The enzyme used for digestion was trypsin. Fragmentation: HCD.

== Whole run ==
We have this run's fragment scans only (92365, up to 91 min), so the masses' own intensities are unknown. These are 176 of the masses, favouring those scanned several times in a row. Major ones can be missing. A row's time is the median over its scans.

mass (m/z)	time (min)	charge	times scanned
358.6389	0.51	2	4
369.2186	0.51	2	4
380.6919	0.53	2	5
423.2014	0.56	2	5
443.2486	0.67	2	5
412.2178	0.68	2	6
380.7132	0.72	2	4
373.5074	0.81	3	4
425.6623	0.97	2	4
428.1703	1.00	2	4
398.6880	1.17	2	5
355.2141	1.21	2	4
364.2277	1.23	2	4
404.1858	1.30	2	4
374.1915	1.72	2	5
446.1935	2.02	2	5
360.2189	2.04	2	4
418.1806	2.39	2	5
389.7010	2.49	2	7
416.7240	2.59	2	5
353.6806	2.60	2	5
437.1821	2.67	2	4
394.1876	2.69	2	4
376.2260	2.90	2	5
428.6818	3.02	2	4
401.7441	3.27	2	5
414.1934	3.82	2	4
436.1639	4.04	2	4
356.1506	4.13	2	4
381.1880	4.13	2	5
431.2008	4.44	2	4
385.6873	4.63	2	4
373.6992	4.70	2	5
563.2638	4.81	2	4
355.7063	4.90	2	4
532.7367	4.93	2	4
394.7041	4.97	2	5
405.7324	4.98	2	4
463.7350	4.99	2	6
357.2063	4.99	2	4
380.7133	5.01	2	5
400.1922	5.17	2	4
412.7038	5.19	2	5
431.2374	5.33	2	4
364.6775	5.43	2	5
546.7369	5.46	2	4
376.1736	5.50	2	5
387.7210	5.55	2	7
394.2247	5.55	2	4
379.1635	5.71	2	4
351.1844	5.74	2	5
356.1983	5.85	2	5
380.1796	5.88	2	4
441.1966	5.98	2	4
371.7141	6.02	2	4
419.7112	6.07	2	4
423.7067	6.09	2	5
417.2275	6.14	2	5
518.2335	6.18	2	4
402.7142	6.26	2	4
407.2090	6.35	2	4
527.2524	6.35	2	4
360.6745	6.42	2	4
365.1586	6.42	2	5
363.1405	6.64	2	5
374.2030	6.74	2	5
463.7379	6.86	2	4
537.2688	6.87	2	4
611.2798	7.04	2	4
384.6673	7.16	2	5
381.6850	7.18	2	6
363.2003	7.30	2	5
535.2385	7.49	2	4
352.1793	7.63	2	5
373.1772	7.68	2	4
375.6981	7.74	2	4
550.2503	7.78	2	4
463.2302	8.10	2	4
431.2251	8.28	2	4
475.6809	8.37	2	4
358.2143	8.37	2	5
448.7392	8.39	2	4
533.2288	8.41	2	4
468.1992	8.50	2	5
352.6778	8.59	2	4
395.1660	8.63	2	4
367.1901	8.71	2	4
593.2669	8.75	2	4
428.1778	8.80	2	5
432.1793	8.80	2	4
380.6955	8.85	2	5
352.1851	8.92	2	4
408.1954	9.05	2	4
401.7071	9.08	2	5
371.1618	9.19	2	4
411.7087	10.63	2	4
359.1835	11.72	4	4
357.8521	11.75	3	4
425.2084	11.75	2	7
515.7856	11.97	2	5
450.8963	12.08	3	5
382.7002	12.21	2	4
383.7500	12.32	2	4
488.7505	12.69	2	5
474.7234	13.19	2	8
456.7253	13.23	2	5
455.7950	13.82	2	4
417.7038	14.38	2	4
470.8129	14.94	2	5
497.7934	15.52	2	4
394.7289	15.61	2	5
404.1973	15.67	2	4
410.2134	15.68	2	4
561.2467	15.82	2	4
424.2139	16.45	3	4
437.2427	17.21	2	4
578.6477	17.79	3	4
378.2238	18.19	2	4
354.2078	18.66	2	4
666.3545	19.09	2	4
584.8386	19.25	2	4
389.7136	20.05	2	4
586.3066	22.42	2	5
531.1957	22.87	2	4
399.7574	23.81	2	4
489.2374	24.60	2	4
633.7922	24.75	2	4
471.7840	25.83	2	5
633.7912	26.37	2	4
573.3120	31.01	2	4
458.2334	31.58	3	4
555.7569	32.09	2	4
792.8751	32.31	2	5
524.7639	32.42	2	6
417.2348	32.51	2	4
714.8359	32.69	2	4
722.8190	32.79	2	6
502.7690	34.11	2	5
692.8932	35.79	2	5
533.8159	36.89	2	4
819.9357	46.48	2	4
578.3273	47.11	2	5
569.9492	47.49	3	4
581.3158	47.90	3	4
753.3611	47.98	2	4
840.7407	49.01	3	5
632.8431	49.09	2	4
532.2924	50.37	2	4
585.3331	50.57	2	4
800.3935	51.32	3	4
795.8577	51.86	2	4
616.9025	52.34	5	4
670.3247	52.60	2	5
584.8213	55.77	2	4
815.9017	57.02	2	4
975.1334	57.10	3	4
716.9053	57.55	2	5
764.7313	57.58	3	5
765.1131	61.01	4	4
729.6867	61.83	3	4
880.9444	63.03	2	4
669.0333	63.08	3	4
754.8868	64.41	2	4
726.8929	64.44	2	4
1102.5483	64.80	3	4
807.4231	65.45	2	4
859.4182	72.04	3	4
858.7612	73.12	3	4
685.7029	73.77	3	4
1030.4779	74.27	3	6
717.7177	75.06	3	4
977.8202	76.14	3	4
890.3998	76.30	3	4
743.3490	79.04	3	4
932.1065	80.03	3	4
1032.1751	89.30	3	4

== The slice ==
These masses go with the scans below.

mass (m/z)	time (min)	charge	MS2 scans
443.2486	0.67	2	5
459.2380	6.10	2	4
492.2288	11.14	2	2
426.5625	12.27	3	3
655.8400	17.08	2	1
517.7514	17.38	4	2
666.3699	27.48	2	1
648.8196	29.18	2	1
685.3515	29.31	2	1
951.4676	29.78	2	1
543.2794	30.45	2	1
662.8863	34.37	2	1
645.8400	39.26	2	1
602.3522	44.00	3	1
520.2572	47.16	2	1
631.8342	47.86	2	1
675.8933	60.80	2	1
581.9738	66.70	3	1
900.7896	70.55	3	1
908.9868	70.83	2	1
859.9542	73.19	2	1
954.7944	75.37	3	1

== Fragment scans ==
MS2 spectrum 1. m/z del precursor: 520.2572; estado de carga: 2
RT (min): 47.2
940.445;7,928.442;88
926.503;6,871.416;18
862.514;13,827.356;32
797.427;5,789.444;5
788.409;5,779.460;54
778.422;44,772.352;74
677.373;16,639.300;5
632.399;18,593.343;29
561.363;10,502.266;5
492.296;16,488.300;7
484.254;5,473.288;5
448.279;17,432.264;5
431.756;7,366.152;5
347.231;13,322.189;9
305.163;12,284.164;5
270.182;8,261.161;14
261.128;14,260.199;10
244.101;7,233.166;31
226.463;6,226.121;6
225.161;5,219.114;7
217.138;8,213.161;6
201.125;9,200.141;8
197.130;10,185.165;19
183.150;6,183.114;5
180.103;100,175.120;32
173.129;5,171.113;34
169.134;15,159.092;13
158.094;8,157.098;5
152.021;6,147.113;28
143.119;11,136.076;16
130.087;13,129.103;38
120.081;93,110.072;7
What each peak is: y1 +R = 175.120, y2 +F = 322.189, y5 +EMG = 639.300, y7 +GM = 827.356, y8 +L = 940.445, b2 +VL = 213.161, b3 +G = 270.182, y1-NH3 = 158.094, y2-NH3 = 305.163, a2 = 185.165, immonium F = 120.081
Call: VLGMEMGFR
Estimated probability: 85%

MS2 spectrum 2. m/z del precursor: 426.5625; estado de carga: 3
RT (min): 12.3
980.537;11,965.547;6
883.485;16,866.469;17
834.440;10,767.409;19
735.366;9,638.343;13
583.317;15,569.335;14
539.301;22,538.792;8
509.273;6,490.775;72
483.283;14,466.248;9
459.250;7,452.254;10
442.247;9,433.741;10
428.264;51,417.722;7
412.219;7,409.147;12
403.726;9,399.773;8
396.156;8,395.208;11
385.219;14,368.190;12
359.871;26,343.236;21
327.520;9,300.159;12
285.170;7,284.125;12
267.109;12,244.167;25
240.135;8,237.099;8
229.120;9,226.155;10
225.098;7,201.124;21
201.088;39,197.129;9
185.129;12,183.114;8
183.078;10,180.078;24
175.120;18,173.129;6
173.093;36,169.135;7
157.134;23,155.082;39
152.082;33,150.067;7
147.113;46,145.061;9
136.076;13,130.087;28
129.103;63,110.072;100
What each peak is: y1 +K = 147.113, y3 +PV = 343.236, y5 +PE = 569.335, y5 2+ = 285.170, y8 +GEK = 883.485, y8 2+ = 442.247, y9 +P = 980.537, y9 2+ = 490.775, y9 3+ = 327.520, y10 2+ +P = 539.301, y10 3+ = 359.871, b2 +EA = 201.088, y1-H2O = 129.103, y1-NH3 = 130.087, y8-NH3 = 866.469, y8-NH3 2+ = 433.741, b2-H2O = 183.078, a2 = 173.093, internal PGE = 284.125, internal PGEK = 412.219, internal KPEP = 452.254, internal PPGEK = 509.273
Call: EAPPGEKPEPVK
Estimated probability: 98%

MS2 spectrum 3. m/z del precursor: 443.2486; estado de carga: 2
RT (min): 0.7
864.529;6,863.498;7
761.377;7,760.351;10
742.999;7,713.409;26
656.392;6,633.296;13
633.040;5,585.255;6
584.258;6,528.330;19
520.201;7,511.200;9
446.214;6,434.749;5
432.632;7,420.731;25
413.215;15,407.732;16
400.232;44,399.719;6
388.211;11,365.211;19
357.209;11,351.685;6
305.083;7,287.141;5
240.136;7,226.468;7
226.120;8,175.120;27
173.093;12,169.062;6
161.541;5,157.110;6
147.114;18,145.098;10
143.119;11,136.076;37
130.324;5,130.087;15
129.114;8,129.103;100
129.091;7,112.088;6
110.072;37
What each peak is: y1 +R = 175.120, y3 +PQ = 400.232, y4 +K = 528.330, y5 +Q = 656.392, y6 +G = 713.409, y6 2+ = 357.209, y7 2+ +T = 407.732, b2 +AT = 173.093, y1-H2O = 157.110, a2 = 145.098, immonium R-NH3 = 112.088, immonium R = 129.114
Call: ATGQKPQR
Estimated probability: 95%

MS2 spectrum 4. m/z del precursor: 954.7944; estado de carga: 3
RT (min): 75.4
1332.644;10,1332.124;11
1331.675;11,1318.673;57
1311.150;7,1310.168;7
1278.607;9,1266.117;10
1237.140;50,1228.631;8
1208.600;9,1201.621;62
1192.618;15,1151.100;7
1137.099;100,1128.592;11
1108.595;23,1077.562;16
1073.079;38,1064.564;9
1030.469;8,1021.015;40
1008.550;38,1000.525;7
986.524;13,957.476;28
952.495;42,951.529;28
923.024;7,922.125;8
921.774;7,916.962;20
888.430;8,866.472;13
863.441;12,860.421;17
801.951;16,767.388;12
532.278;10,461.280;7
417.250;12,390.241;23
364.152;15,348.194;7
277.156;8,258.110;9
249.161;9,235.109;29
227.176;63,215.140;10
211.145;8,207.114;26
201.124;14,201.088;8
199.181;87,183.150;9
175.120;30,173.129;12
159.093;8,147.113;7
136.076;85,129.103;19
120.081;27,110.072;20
What each peak is: y1 +R = 175.120, y3 +LE = 417.250, y4 +D = 532.278, y12 = 1278.607, y14 2+ +VR = 767.388, y16 2+ +GE = 860.421, y17 2+ +L = 916.962, y18 2+ +A = 952.495, y19 2+ +H = 1021.015, y20 2+ +L = 1077.562, y21 2+ +F = 1151.100, y22 2+ +D = 1208.600, y23 2+ +D = 1266.117, y25 3+ +TM = 921.774, b2 +VT = 201.124, b9 = 1030.469, a2 = 173.129, immonium H = 110.072, immonium F = 120.081
Call: VTMDDFLHALGEVRPAFGASTDDLER
Estimated probability: 99%

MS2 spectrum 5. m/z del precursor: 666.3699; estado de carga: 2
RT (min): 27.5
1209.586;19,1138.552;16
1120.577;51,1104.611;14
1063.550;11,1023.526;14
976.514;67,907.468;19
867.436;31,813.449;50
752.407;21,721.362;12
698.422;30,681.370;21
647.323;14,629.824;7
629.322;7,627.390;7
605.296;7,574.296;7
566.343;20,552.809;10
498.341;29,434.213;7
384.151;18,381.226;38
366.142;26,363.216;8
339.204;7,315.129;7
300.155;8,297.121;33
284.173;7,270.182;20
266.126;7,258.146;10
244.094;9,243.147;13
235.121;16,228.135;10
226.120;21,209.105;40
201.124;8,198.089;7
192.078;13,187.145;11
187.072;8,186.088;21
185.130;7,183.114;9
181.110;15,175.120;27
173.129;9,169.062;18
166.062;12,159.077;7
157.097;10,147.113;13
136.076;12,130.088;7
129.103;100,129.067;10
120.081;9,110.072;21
What each peak is: y1 +R = 175.120, y4 +PLL = 498.341, y5 +E = 627.390, y6 +A = 698.422, y7 +D = 813.449, y8 +Y = 976.514, y9 +K = 1104.611, y9 2+ = 552.809, b2 +IN = 228.135, b3-NH3 = 339.204, immonium Y = 136.076
Call: INKYDAEPLLR
Estimated probability: 99%
Another precursor seems to contribute: AHGGVSVFGGVGER (2+, m/z 664.84): b2 = 209.105, b3 = 266.126, y6 = 574.296, y7 = 721.362, y9 = 907.468, y12 = 1120.577

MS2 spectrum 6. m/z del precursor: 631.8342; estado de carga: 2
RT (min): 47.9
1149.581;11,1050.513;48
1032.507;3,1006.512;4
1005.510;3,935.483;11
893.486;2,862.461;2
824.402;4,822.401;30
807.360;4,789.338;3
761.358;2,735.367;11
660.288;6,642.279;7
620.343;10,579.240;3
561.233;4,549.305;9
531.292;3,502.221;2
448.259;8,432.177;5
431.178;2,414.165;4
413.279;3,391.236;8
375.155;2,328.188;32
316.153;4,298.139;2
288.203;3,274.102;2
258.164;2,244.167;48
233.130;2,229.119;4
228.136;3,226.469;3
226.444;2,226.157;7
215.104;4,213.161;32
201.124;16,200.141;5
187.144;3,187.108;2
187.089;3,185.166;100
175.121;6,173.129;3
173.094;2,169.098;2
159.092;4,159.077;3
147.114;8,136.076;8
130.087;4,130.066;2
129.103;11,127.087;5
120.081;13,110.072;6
What each peak is: y1 +K = 147.114, y2 +P = 244.167, y3 +F = 391.236, y4 +G = 448.259, y5 +T = 549.305, y6 +A = 620.343, y7 +D = 735.367, y8 +S = 822.401, y9 +I = 935.483, y10 +D = 1050.513, y11 +V = 1149.581, b2 +IV = 213.161, b3 +D = 328.188, y1-H2O = 129.103, y1-NH3 = 130.087, y2-H2O = 226.157, y5-H2O = 531.292, y10-H2O = 1032.507, a2 = 185.166, internal TG = 159.077, internal AT = 173.094, internal IS-CO = 173.129, internal VD-CO = 187.108, internal IS = 201.124, internal VD = 215.104, internal DI = 229.119, internal SDA = 274.102, internal DIS-H2O = 298.139, internal DIS = 316.153, internal SDAT = 375.155, internal DISD = 431.178, immonium F = 120.081
Call: IVDISDATGFPK
Estimated probability: 99%

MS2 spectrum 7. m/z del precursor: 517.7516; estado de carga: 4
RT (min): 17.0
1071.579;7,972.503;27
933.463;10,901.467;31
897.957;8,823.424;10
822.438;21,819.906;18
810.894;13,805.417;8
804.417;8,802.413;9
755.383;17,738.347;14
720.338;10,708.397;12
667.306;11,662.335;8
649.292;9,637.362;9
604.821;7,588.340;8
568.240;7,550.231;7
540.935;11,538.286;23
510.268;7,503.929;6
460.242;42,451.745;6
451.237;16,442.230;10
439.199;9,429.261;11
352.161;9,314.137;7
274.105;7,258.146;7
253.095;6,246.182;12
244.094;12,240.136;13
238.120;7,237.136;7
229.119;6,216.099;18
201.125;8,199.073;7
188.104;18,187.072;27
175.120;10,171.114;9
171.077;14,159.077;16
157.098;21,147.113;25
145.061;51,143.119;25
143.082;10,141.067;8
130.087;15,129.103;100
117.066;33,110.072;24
What each peak is: y1 +K = 147.113, y4 +PSE = 460.242, y5 +K = 588.340, y7 +SE = 804.417, y8 +P = 901.467, y8 2+ = 451.237, y9 +A = 972.503, y10 +V = 1071.579, y11 2+ +H = 604.821, y12 2+ +D = 662.335, y14 2+ +SV = 755.383, y14 3+ = 503.929, y15 2+ +E = 819.906, y17 2+ +GV = 897.957, b2 +SG = 145.061, b3 +E = 274.105, y1-H2O = 129.103, y1-NH3 = 130.087, y2-H2O = 258.146, y4-H2O = 442.230, y15-H2O 2+ = 810.894, b14-H2O 2+ = 667.306, a2 = 117.066, internal VA-CO = 143.119, internal GV = 157.098, internal GE-CO = 159.077, internal VA = 171.114, internal GE = 187.072, internal VE-CO = 201.125, internal VE = 229.119, internal HV = 237.136, internal GEG = 244.094, internal DH = 253.095, internal PSE = 314.137, internal VDH = 352.161, internal SVDH = 439.199, immonium H = 110.072, y7 isotope = 805.417
Call: SGEGVESVDHVAPSEKPSEK
Estimated probability: 99%

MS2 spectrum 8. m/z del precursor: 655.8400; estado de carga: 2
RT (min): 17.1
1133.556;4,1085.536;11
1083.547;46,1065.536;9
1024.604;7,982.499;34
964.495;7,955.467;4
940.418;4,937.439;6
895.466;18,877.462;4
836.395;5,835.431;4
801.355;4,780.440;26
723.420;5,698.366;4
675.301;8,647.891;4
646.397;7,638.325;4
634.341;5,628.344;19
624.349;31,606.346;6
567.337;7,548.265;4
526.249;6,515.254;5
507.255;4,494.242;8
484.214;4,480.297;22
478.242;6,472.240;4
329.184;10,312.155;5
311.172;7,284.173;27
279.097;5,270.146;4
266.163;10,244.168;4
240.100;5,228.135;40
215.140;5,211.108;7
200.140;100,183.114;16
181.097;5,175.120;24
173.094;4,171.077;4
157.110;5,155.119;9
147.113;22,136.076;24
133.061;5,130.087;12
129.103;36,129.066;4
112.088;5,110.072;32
What each peak is: y1 +K = 147.113, y2 +H = 284.173, y4 +PV = 480.297, y6 +GS = 624.349, y7 +V = 723.420, y8 +G = 780.440, y9 +D = 895.466, y10 +S = 982.499, y11 +T = 1083.547, b2 +NL = 228.135, b3 +T = 329.184, y1-H2O = 129.103, y1-NH3 = 130.087, y2-H2O = 266.163, y9-H2O = 877.462, y10-H2O = 964.495, y11-H2O = 1065.536, b2-NH3 = 211.108, b3-H2O = 311.172, b3-NH3 = 312.155, a2 = 200.140, internal LT = 215.140, immonium H = 110.072
Call: NLTSDGVGSPVHK
Estimated probability: 99%

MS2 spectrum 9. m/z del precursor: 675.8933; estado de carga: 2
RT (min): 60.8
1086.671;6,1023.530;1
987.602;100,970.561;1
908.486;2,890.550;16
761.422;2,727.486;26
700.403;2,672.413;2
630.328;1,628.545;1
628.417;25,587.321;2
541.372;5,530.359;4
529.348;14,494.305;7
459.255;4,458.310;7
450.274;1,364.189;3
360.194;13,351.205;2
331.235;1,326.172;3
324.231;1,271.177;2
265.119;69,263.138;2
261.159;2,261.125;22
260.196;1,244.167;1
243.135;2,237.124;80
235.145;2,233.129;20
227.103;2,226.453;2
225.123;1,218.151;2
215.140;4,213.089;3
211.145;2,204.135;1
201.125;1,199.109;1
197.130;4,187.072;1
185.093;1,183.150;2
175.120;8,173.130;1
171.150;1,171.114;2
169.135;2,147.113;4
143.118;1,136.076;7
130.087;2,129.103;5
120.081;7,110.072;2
What each peak is: y1 +R = 175.120, y4 +GII = 458.310, y5 +A = 529.348, y6 +V = 628.417, y7 +V = 727.486, y8 +Y = 890.550, y9 +P = 987.602, y9 2+ = 494.305, y10 +V = 1086.671, b2 +TY = 265.119, b3 +V = 364.189, y2-NH3 = 271.177, a2 = 237.124, internal VA-CO = 143.118, internal VP-CO = 169.135, internal VA = 171.114, internal VP = 197.130, internal PY-CO = 233.129, internal YV-CO = 235.145, internal PY = 261.125, internal YV = 263.138, internal YVP = 360.194, internal PYVVAG = 587.321, immonium Y = 136.076
Call: TYVPYVVAGIIR
Estimated probability: 99%

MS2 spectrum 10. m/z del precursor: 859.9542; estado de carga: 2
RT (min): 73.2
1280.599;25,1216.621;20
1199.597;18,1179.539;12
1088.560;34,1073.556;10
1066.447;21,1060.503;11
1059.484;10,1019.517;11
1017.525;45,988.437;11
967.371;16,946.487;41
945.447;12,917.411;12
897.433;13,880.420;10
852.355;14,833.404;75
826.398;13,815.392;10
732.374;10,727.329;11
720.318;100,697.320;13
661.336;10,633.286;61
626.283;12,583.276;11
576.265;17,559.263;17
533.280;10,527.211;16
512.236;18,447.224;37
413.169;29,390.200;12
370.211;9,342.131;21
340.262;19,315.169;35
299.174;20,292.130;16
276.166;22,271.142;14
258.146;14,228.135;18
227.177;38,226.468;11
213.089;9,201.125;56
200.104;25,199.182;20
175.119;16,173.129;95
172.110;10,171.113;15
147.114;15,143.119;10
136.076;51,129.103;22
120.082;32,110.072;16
What each peak is: y1 +R = 175.119, y2 +T = 276.166, y7 = 852.355, y8 +D = 967.371, y9 +V = 1066.447, y10 +L = 1179.539, y11 +T = 1280.599, b2 +IL = 227.177, b3 +L = 340.262, a2 = 199.182
Call: ILLVTLVDSMENDTR
Estimated probability: 90%

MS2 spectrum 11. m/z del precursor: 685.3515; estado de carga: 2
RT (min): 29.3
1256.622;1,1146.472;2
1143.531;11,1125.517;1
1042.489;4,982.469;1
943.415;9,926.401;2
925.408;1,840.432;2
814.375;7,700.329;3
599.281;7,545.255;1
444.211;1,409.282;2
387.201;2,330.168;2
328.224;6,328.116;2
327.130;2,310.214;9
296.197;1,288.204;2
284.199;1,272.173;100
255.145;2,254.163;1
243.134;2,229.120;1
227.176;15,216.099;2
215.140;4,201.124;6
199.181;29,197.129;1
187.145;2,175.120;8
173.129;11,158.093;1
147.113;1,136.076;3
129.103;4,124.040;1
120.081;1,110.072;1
What each peak is: y1 +R = 175.120, y2 +P = 272.173, y3 +D = 387.201, y5 +PD = 599.281, y6 +T = 700.329, y7 +N = 814.375, y8 +E = 943.415, y9 +V = 1042.489, y10 +T = 1143.531, y11 +I = 1256.622, b2 +II = 227.176, b3 +T = 328.224, y1-NH3 = 158.093, y2-H2O = 254.163, y2-NH3 = 255.145, y8-H2O = 925.408, y10-H2O = 1125.517, b3-H2O = 310.214, b4-H2O = 409.282, a2 = 199.181, internal TV-CO = 173.129, internal IT-CO = 187.145, internal IT-H2O = 197.129, internal TV = 201.124, internal IT = 215.140, internal NT = 216.099, internal VE = 229.120, internal PDD = 328.116, internal TVE = 330.168, internal TVEN = 444.211
Call: IITVENTPDDPR
Estimated probability: 99%

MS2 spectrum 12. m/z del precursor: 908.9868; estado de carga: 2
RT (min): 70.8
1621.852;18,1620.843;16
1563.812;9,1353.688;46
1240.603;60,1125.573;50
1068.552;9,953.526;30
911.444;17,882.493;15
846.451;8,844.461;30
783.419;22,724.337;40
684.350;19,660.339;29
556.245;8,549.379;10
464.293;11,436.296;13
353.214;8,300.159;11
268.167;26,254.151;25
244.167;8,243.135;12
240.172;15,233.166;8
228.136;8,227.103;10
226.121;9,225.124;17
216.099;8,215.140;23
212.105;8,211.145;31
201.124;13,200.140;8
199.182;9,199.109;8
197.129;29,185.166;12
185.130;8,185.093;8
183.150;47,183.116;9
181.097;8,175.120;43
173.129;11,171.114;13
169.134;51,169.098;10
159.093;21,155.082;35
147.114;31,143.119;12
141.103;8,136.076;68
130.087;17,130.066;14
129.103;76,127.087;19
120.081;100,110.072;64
What each peak is: y1 +R = 175.120, y5 = 684.350, y6 +V = 783.419, y7 +V = 882.493, y8 +A = 953.526, y9 +D = 1068.552, y10 +G = 1125.573, y11 +D = 1240.603, y12 +L = 1353.688, y14 +PI = 1563.812, y15 +G = 1620.843, b2 +PV = 197.129, b3 +G = 254.151, b5 +PI = 464.293, a2 = 169.134, a5 = 436.296, internal GPI = 268.167, immonium F = 120.081, y15 isotope = 1621.852
Call: PVGPILDGDAVVTFNFR
Estimated probability: 99%

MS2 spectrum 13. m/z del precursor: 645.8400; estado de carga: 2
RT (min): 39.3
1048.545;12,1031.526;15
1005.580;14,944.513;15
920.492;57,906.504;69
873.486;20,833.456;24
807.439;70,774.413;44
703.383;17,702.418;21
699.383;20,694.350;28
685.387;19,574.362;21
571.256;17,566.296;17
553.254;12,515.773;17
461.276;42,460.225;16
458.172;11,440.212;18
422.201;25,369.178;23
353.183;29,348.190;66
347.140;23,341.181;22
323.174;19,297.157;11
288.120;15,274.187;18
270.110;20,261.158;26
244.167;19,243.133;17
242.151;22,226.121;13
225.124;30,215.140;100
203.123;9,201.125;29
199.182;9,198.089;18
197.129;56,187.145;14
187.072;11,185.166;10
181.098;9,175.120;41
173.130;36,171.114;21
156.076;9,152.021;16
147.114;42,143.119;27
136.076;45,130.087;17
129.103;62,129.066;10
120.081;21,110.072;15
What each peak is: y1 +K = 147.114, y2 +N = 261.158, y3 +S = 348.190, y4 +L = 461.276, y5 +L = 574.362, y6 +Q = 702.418, y7 +M = 833.456, y8 +S = 920.492, y9 +Q = 1048.545, b2 +EL = 243.133, y1-H2O = 129.103, y1-NH3 = 130.087, y6-NH3 = 685.387, y9-NH3 = 1031.526, y9-H2O 2+ = 515.773, b2-H2O = 225.124, b3-H2O = 353.183, b4-H2O = 440.212, b5-H2O = 571.256, a2 = 215.140, internal QSM = 347.140, internal LQSM = 460.225
Call: ELQSMQLLSNK
Estimated probability: 99%

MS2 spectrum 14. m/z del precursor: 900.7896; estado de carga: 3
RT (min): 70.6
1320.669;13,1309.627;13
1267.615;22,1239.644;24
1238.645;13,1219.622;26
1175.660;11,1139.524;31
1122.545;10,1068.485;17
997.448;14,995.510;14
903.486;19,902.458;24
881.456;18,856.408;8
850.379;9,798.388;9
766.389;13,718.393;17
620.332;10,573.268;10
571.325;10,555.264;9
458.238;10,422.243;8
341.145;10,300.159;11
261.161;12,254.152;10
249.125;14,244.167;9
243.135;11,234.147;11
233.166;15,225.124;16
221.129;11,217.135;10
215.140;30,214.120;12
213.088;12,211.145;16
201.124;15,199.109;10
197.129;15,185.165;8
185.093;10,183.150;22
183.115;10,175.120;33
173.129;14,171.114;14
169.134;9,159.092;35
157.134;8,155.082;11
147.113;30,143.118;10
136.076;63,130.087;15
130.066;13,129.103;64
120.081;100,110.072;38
What each peak is: y1 +K = 147.113, y3 +FQ = 422.243, y4 2+ +V = 261.161, y6 +MN = 766.389, y10 = 1219.622, y11 +T = 1320.669, b4 = 458.238, b5 +I = 571.325, b6 +F = 718.393, b7 +Y = 881.456, b8 +N = 995.510, b11 +NSA = 1267.615, y1-H2O = 129.103, y1-NH3 = 130.087, internal PDQ = 341.145, immonium F = 120.081, immonium Y = 136.076
Call: SRVDIFYNNSAITPDQLMNVFQK
Estimated probability: 99%

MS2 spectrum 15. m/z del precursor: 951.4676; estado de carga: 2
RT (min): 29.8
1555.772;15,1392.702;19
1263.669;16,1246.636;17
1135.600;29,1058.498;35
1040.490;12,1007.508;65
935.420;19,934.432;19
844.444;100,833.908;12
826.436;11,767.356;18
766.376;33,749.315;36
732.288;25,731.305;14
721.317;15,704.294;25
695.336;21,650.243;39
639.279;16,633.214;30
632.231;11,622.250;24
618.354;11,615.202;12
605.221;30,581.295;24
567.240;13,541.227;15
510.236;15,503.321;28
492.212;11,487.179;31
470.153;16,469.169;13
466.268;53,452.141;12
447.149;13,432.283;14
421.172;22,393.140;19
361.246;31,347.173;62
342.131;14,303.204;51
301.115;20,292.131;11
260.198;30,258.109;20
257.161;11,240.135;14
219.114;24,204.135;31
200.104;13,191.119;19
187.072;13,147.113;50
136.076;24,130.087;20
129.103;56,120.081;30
What each peak is: y1 +K = 147.113, y2 +L = 260.198, y3 +T = 361.246, y4 +A = 432.283, y5 +A = 503.321, y6 +D = 618.354, y8 +PE = 844.444, y9 +Y = 1007.508, y10 +K = 1135.600, y11 +Q = 1263.669, y12 +E = 1392.702, y13 +Y = 1555.772, b2 +FA = 219.114, b3 +Q = 347.173, b4 +Y = 510.236, b5 +E = 639.279, b8 +QKY = 1058.498, y1-H2O = 129.103, y1-NH3 = 130.087, y8-H2O = 826.436, y11-NH3 = 1246.636, y14-NH3 2+ = 833.908, b5-NH3 = 622.250, b8-H2O = 1040.490, a2 = 191.119, internal DA = 187.072, internal AQ = 200.104, internal QK = 257.161, internal EQ = 258.109, internal QY = 292.131, internal PED = 342.131, internal QYE = 421.172, internal AQYE = 492.212, immonium F = 120.081, immonium Y = 136.076
Call: FAQYEQKYPEDAATLK
Estimated probability: 99%

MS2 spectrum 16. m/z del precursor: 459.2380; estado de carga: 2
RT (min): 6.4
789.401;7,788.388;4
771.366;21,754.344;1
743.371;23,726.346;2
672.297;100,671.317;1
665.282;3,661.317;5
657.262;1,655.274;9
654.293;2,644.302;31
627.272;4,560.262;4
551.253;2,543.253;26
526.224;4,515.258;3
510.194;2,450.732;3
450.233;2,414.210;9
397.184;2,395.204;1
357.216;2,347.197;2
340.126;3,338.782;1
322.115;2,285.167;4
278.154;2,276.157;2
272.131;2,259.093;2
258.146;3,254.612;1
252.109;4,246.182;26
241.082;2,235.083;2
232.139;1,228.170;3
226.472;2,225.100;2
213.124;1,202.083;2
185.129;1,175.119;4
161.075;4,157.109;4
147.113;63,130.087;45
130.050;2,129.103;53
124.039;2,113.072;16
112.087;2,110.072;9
What each peak is: y1 +K = 147.113, y2 +V = 246.182, b2 +RQ = 285.167, b3 +E = 414.210, b4 +E = 543.253, b4 2+ = 272.131, b5 +E = 672.297, b6 +V = 771.366, y1-H2O = 129.103, y1-NH3 = 130.087, y2-H2O = 228.170, y3-H2O = 357.216, b3-NH3 = 397.184, b4-NH3 = 526.224, b5-NH3 = 655.274, b6-NH3 = 754.344, a4 = 515.258, a5 = 644.302, a6 = 743.371, precursor-H2O 2+ = 450.233, internal EE-H2O = 241.082, internal EE = 259.093, immonium R-NH3 = 112.087
Call: RQEEEVK
Estimated probability: 90%

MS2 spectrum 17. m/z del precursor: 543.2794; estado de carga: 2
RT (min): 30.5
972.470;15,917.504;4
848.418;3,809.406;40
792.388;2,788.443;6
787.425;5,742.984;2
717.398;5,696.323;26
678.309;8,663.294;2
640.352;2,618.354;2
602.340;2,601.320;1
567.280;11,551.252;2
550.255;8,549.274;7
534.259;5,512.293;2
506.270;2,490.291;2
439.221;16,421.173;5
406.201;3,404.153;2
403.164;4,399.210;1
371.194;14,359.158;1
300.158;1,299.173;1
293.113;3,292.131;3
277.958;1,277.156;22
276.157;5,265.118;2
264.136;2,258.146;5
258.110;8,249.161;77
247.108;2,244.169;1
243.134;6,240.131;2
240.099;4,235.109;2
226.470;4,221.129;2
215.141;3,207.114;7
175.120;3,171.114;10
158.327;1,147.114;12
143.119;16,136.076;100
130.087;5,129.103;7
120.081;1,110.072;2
What each peak is: y1 +K = 147.114, y2 +E = 276.157, y3 +Y = 439.221, y4 +Q = 567.280, y5 +E = 696.323, y6 +I = 809.406, y7 +Y = 972.470, b2 +IY = 277.156, y1-H2O = 129.103, y1-NH3 = 130.087, y2-H2O = 258.146, y4-H2O = 549.274, y4-NH3 = 550.255, y5-H2O = 678.309, a2 = 249.161, internal IE-CO = 215.141, internal EQ-H2O = 240.099, internal IE = 243.134, internal EQ = 258.110, internal QY-CO = 264.136, internal YE-CO = 265.118, internal QY = 292.131, internal YE = 293.113, internal IEQ = 371.194, internal EQY-H2O = 403.164, internal YIE = 406.201, internal EQY = 421.173, internal YIEQ = 534.259, immonium Y = 136.076
Call: IYIEQYEK
Estimated probability: 50%
Other possibilities: LYIEQYEK 50%
Leucine and isoleucine cannot be told apart here.

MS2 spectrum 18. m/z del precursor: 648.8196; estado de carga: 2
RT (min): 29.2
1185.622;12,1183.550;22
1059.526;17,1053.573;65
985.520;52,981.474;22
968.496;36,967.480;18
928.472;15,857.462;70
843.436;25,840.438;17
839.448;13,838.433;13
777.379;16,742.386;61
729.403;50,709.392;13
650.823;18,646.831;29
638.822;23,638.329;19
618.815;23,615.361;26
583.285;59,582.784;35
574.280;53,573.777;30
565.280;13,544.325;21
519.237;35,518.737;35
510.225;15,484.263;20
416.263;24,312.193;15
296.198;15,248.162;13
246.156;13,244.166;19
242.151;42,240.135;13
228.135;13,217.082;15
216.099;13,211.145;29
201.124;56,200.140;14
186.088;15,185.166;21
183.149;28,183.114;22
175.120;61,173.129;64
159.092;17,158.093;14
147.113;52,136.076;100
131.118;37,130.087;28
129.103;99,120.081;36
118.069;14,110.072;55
What each peak is: y1 +K = 147.113, y6 = 709.392, y7 +E = 838.433, y8 +E = 967.480, y10 +SE = 1183.550, b2 +IS = 201.124, y1-H2O = 129.103, y1-NH3 = 130.087, b2-H2O = 183.114, a2 = 173.129, immonium Y = 136.076
Call: ISEEEYTNAIK
Estimated probability: 99%

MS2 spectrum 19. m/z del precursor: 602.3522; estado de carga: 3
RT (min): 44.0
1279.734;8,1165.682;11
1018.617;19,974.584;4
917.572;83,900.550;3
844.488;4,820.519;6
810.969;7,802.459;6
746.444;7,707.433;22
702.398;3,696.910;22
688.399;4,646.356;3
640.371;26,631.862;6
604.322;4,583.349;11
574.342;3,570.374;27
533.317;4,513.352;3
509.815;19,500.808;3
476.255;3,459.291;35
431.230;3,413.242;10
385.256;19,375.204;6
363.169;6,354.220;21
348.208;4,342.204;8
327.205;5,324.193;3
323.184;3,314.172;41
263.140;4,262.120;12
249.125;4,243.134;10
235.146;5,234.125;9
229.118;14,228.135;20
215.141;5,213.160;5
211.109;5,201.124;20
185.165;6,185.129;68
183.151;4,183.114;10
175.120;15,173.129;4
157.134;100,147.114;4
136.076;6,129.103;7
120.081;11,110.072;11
What each peak is: y1 +R = 175.120, y3 +PI = 385.256, y4 +K = 513.352, y5 +G = 570.374, y6 +H = 707.433, y6 2+ = 354.220, y7 +L = 820.519, y8 +P = 917.572, y8 2+ = 459.291, y9 +T = 1018.617, y9 2+ = 509.815, y10 +F = 1165.682, y10 2+ = 583.349, y11 +N = 1279.734, y12 2+ +L = 696.910, y13 2+ +V = 746.444, y14 2+ +E = 810.969, b2 +AL = 185.129, b3 +E = 314.172, b4 +V = 413.242, b6 +LN = 640.371, y8-NH3 = 900.550, y9-H2O 2+ = 500.808, y10-H2O 2+ = 574.342, y11-NH3 2+ = 631.862, y12-NH3 2+ = 688.399, y14-NH3 2+ = 802.459, b13-NH3 2+ = 702.398, a2 = 157.134, internal VL-CO = 185.165, internal EV-CO = 201.124, internal EV-H2O = 211.109, internal VL = 213.160, internal LE-CO = 215.141, internal LN = 228.135, internal EV = 229.118, internal NF-CO = 234.125, internal LE = 243.134, internal FT = 249.125, internal NF = 262.120, internal HGK = 323.184, internal LEV-H2O = 324.193, internal VLN = 327.205, internal LEV = 342.204, internal NFT = 363.169, internal LNF = 375.204, internal LNFT = 476.255, immonium H = 110.072, immonium F = 120.081
Call: ALEVLNFTPLHGKPIR
Estimated probability: 99%

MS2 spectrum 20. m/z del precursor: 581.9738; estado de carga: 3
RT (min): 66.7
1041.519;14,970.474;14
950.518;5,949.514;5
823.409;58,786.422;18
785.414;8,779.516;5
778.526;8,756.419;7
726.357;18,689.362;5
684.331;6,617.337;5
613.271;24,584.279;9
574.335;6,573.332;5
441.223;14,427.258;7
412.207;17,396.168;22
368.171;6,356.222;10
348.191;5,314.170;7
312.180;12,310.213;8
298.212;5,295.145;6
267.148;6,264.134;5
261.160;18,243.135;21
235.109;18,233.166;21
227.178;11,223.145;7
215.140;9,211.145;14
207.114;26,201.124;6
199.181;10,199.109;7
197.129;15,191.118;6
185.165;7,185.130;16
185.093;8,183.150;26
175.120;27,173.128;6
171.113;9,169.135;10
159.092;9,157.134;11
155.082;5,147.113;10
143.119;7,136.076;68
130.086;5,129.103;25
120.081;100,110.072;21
What each peak is: y1 +R = 175.120, y2 +H = 312.180, y3 +E = 441.223, y5 +GD = 613.271, y6 +L = 726.357, y7 +P = 823.409, y7 2+ = 412.207, y8 +F = 970.474, y9 +A = 1041.519, b2 +YA = 235.109, b3 +L = 348.191, b14 2+ = 785.414, a2 = 207.114, internal LG-CO = 143.119, internal AL-CO = 157.134, internal LG = 171.113, internal PL-CO = 183.150, internal AL = 185.130, internal LL-CO = 199.181, internal PL = 211.145, internal LE-CO = 215.140, internal LL = 227.178, internal LE = 243.135, internal LLA = 298.212, internal ALE = 314.170, internal LEL = 356.222, internal ALEL = 427.258, immonium H = 110.072, immonium F = 120.081, immonium Y = 136.076
Call: YALELLAFPLGDEHR
Estimated probability: 99%

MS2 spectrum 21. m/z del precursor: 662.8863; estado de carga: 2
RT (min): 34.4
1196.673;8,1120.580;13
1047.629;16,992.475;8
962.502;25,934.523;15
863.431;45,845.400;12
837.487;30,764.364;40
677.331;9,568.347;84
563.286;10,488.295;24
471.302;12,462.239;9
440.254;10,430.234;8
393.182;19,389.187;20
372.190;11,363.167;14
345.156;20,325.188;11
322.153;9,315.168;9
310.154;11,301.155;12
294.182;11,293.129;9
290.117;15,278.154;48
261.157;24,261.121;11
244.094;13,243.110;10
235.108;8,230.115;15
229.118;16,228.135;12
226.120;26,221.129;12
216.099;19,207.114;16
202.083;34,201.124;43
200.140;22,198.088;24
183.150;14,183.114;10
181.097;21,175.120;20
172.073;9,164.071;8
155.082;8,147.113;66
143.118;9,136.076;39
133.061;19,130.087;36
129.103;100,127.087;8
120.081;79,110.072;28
What each peak is: y1 +K = 147.113, y2 +M = 278.154, y4 +PI = 488.295, y11 = 1196.673, b2 +KA = 200.140, b8 = 837.487, b10 +PI = 1047.629, y1-H2O = 129.103, y1-NH3 = 130.087, b2-NH3 = 183.114, internal AGP = 226.120
Call: KAGPQLLEPIMK
Estimated probability: 99%
Another precursor seems to contribute: FSQVVSNAVDMK (2+, m/z 662.83): b2 = 235.108, b3 = 363.167, y3 = 393.182, b4 = 462.239, y5 = 563.286, y6 = 677.331, y7 = 764.364, y8 = 863.431, y9 = 962.502

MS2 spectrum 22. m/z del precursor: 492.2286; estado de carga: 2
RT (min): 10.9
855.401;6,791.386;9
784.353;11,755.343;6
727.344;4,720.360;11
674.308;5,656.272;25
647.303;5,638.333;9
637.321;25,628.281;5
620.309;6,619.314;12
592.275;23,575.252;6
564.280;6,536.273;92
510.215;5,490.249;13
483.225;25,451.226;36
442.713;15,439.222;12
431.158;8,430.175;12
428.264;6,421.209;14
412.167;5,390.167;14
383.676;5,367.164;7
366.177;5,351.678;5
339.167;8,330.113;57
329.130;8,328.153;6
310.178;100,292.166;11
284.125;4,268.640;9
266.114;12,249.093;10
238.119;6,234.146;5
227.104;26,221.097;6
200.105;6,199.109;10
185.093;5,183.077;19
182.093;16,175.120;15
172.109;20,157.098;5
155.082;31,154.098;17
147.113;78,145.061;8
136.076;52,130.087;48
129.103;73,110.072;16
What each peak is: y1 +K = 147.113, y2 +Y = 310.178, y3 +E = 439.222, y4 +P = 536.273, y4 2+ = 268.640, y5 +T = 637.321, y6 +M[Oxidation] = 784.353, y7 +A = 855.401, b2 +QA = 200.105, y1-H2O = 129.103, y1-NH3 = 130.087, y2-H2O = 292.166, y3-H2O = 421.209, y5-H2O = 619.314, y6-CH4SO = 720.360, y6-H2O 2+ = 383.676, b2-H2O = 182.093, b2-NH3 = 183.077, b3-H2O = 329.130, b3-NH3 = 330.113, b4-H2O = 430.175, b4-NH3 = 431.158, b6-H2O = 656.272, a2 = 172.109, precursor-H2O 2+ = 483.225, internal TP = 199.109, internal M[Oxidation]T-CO = 221.097, internal PE = 227.104, internal M[Oxidation]T = 249.093, internal TPE = 328.153, internal PEY = 390.167, immonium Y = 136.076
Call: QAM[Oxidation]TPEYK
Estimated probability: 99%

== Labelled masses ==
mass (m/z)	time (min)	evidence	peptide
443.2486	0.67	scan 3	ATGQKPQR
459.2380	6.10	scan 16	RQEEEVK
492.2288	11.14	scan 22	QAM[Oxidation]TPEYK
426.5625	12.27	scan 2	EAPPGEKPEPVK
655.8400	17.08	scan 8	NLTSDGVGSPVHK
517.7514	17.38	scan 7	SGEGVESVDHVAPSEKPSEK
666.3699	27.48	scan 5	INKYDAEPLLR
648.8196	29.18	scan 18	ISEEEYTNAIK
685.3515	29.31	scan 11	IITVENTPDDPR
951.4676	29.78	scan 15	FAQYEQKYPEDAATLK
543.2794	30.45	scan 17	IYIEQYEK (I or L uncertain)
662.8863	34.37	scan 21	KAGPQLLEPIMK
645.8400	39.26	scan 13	ELQSMQLLSNK
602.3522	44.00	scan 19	ALEVLNFTPLHGKPIR
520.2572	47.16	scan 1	VLGMEMGFR
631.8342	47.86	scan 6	IVDISDATGFPK
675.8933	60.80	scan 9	TYVPYVVAGIIR
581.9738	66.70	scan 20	YALELLAFPLGDEHR
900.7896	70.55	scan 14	SRVDIFYNNSAITPDQLMNVFQK
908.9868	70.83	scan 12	PVGPILDGDAVVTFNFR
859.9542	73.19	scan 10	ILLVTLVDSMENDTR
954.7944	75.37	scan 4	VTMDDFLHALGEVRPAFGASTDDLER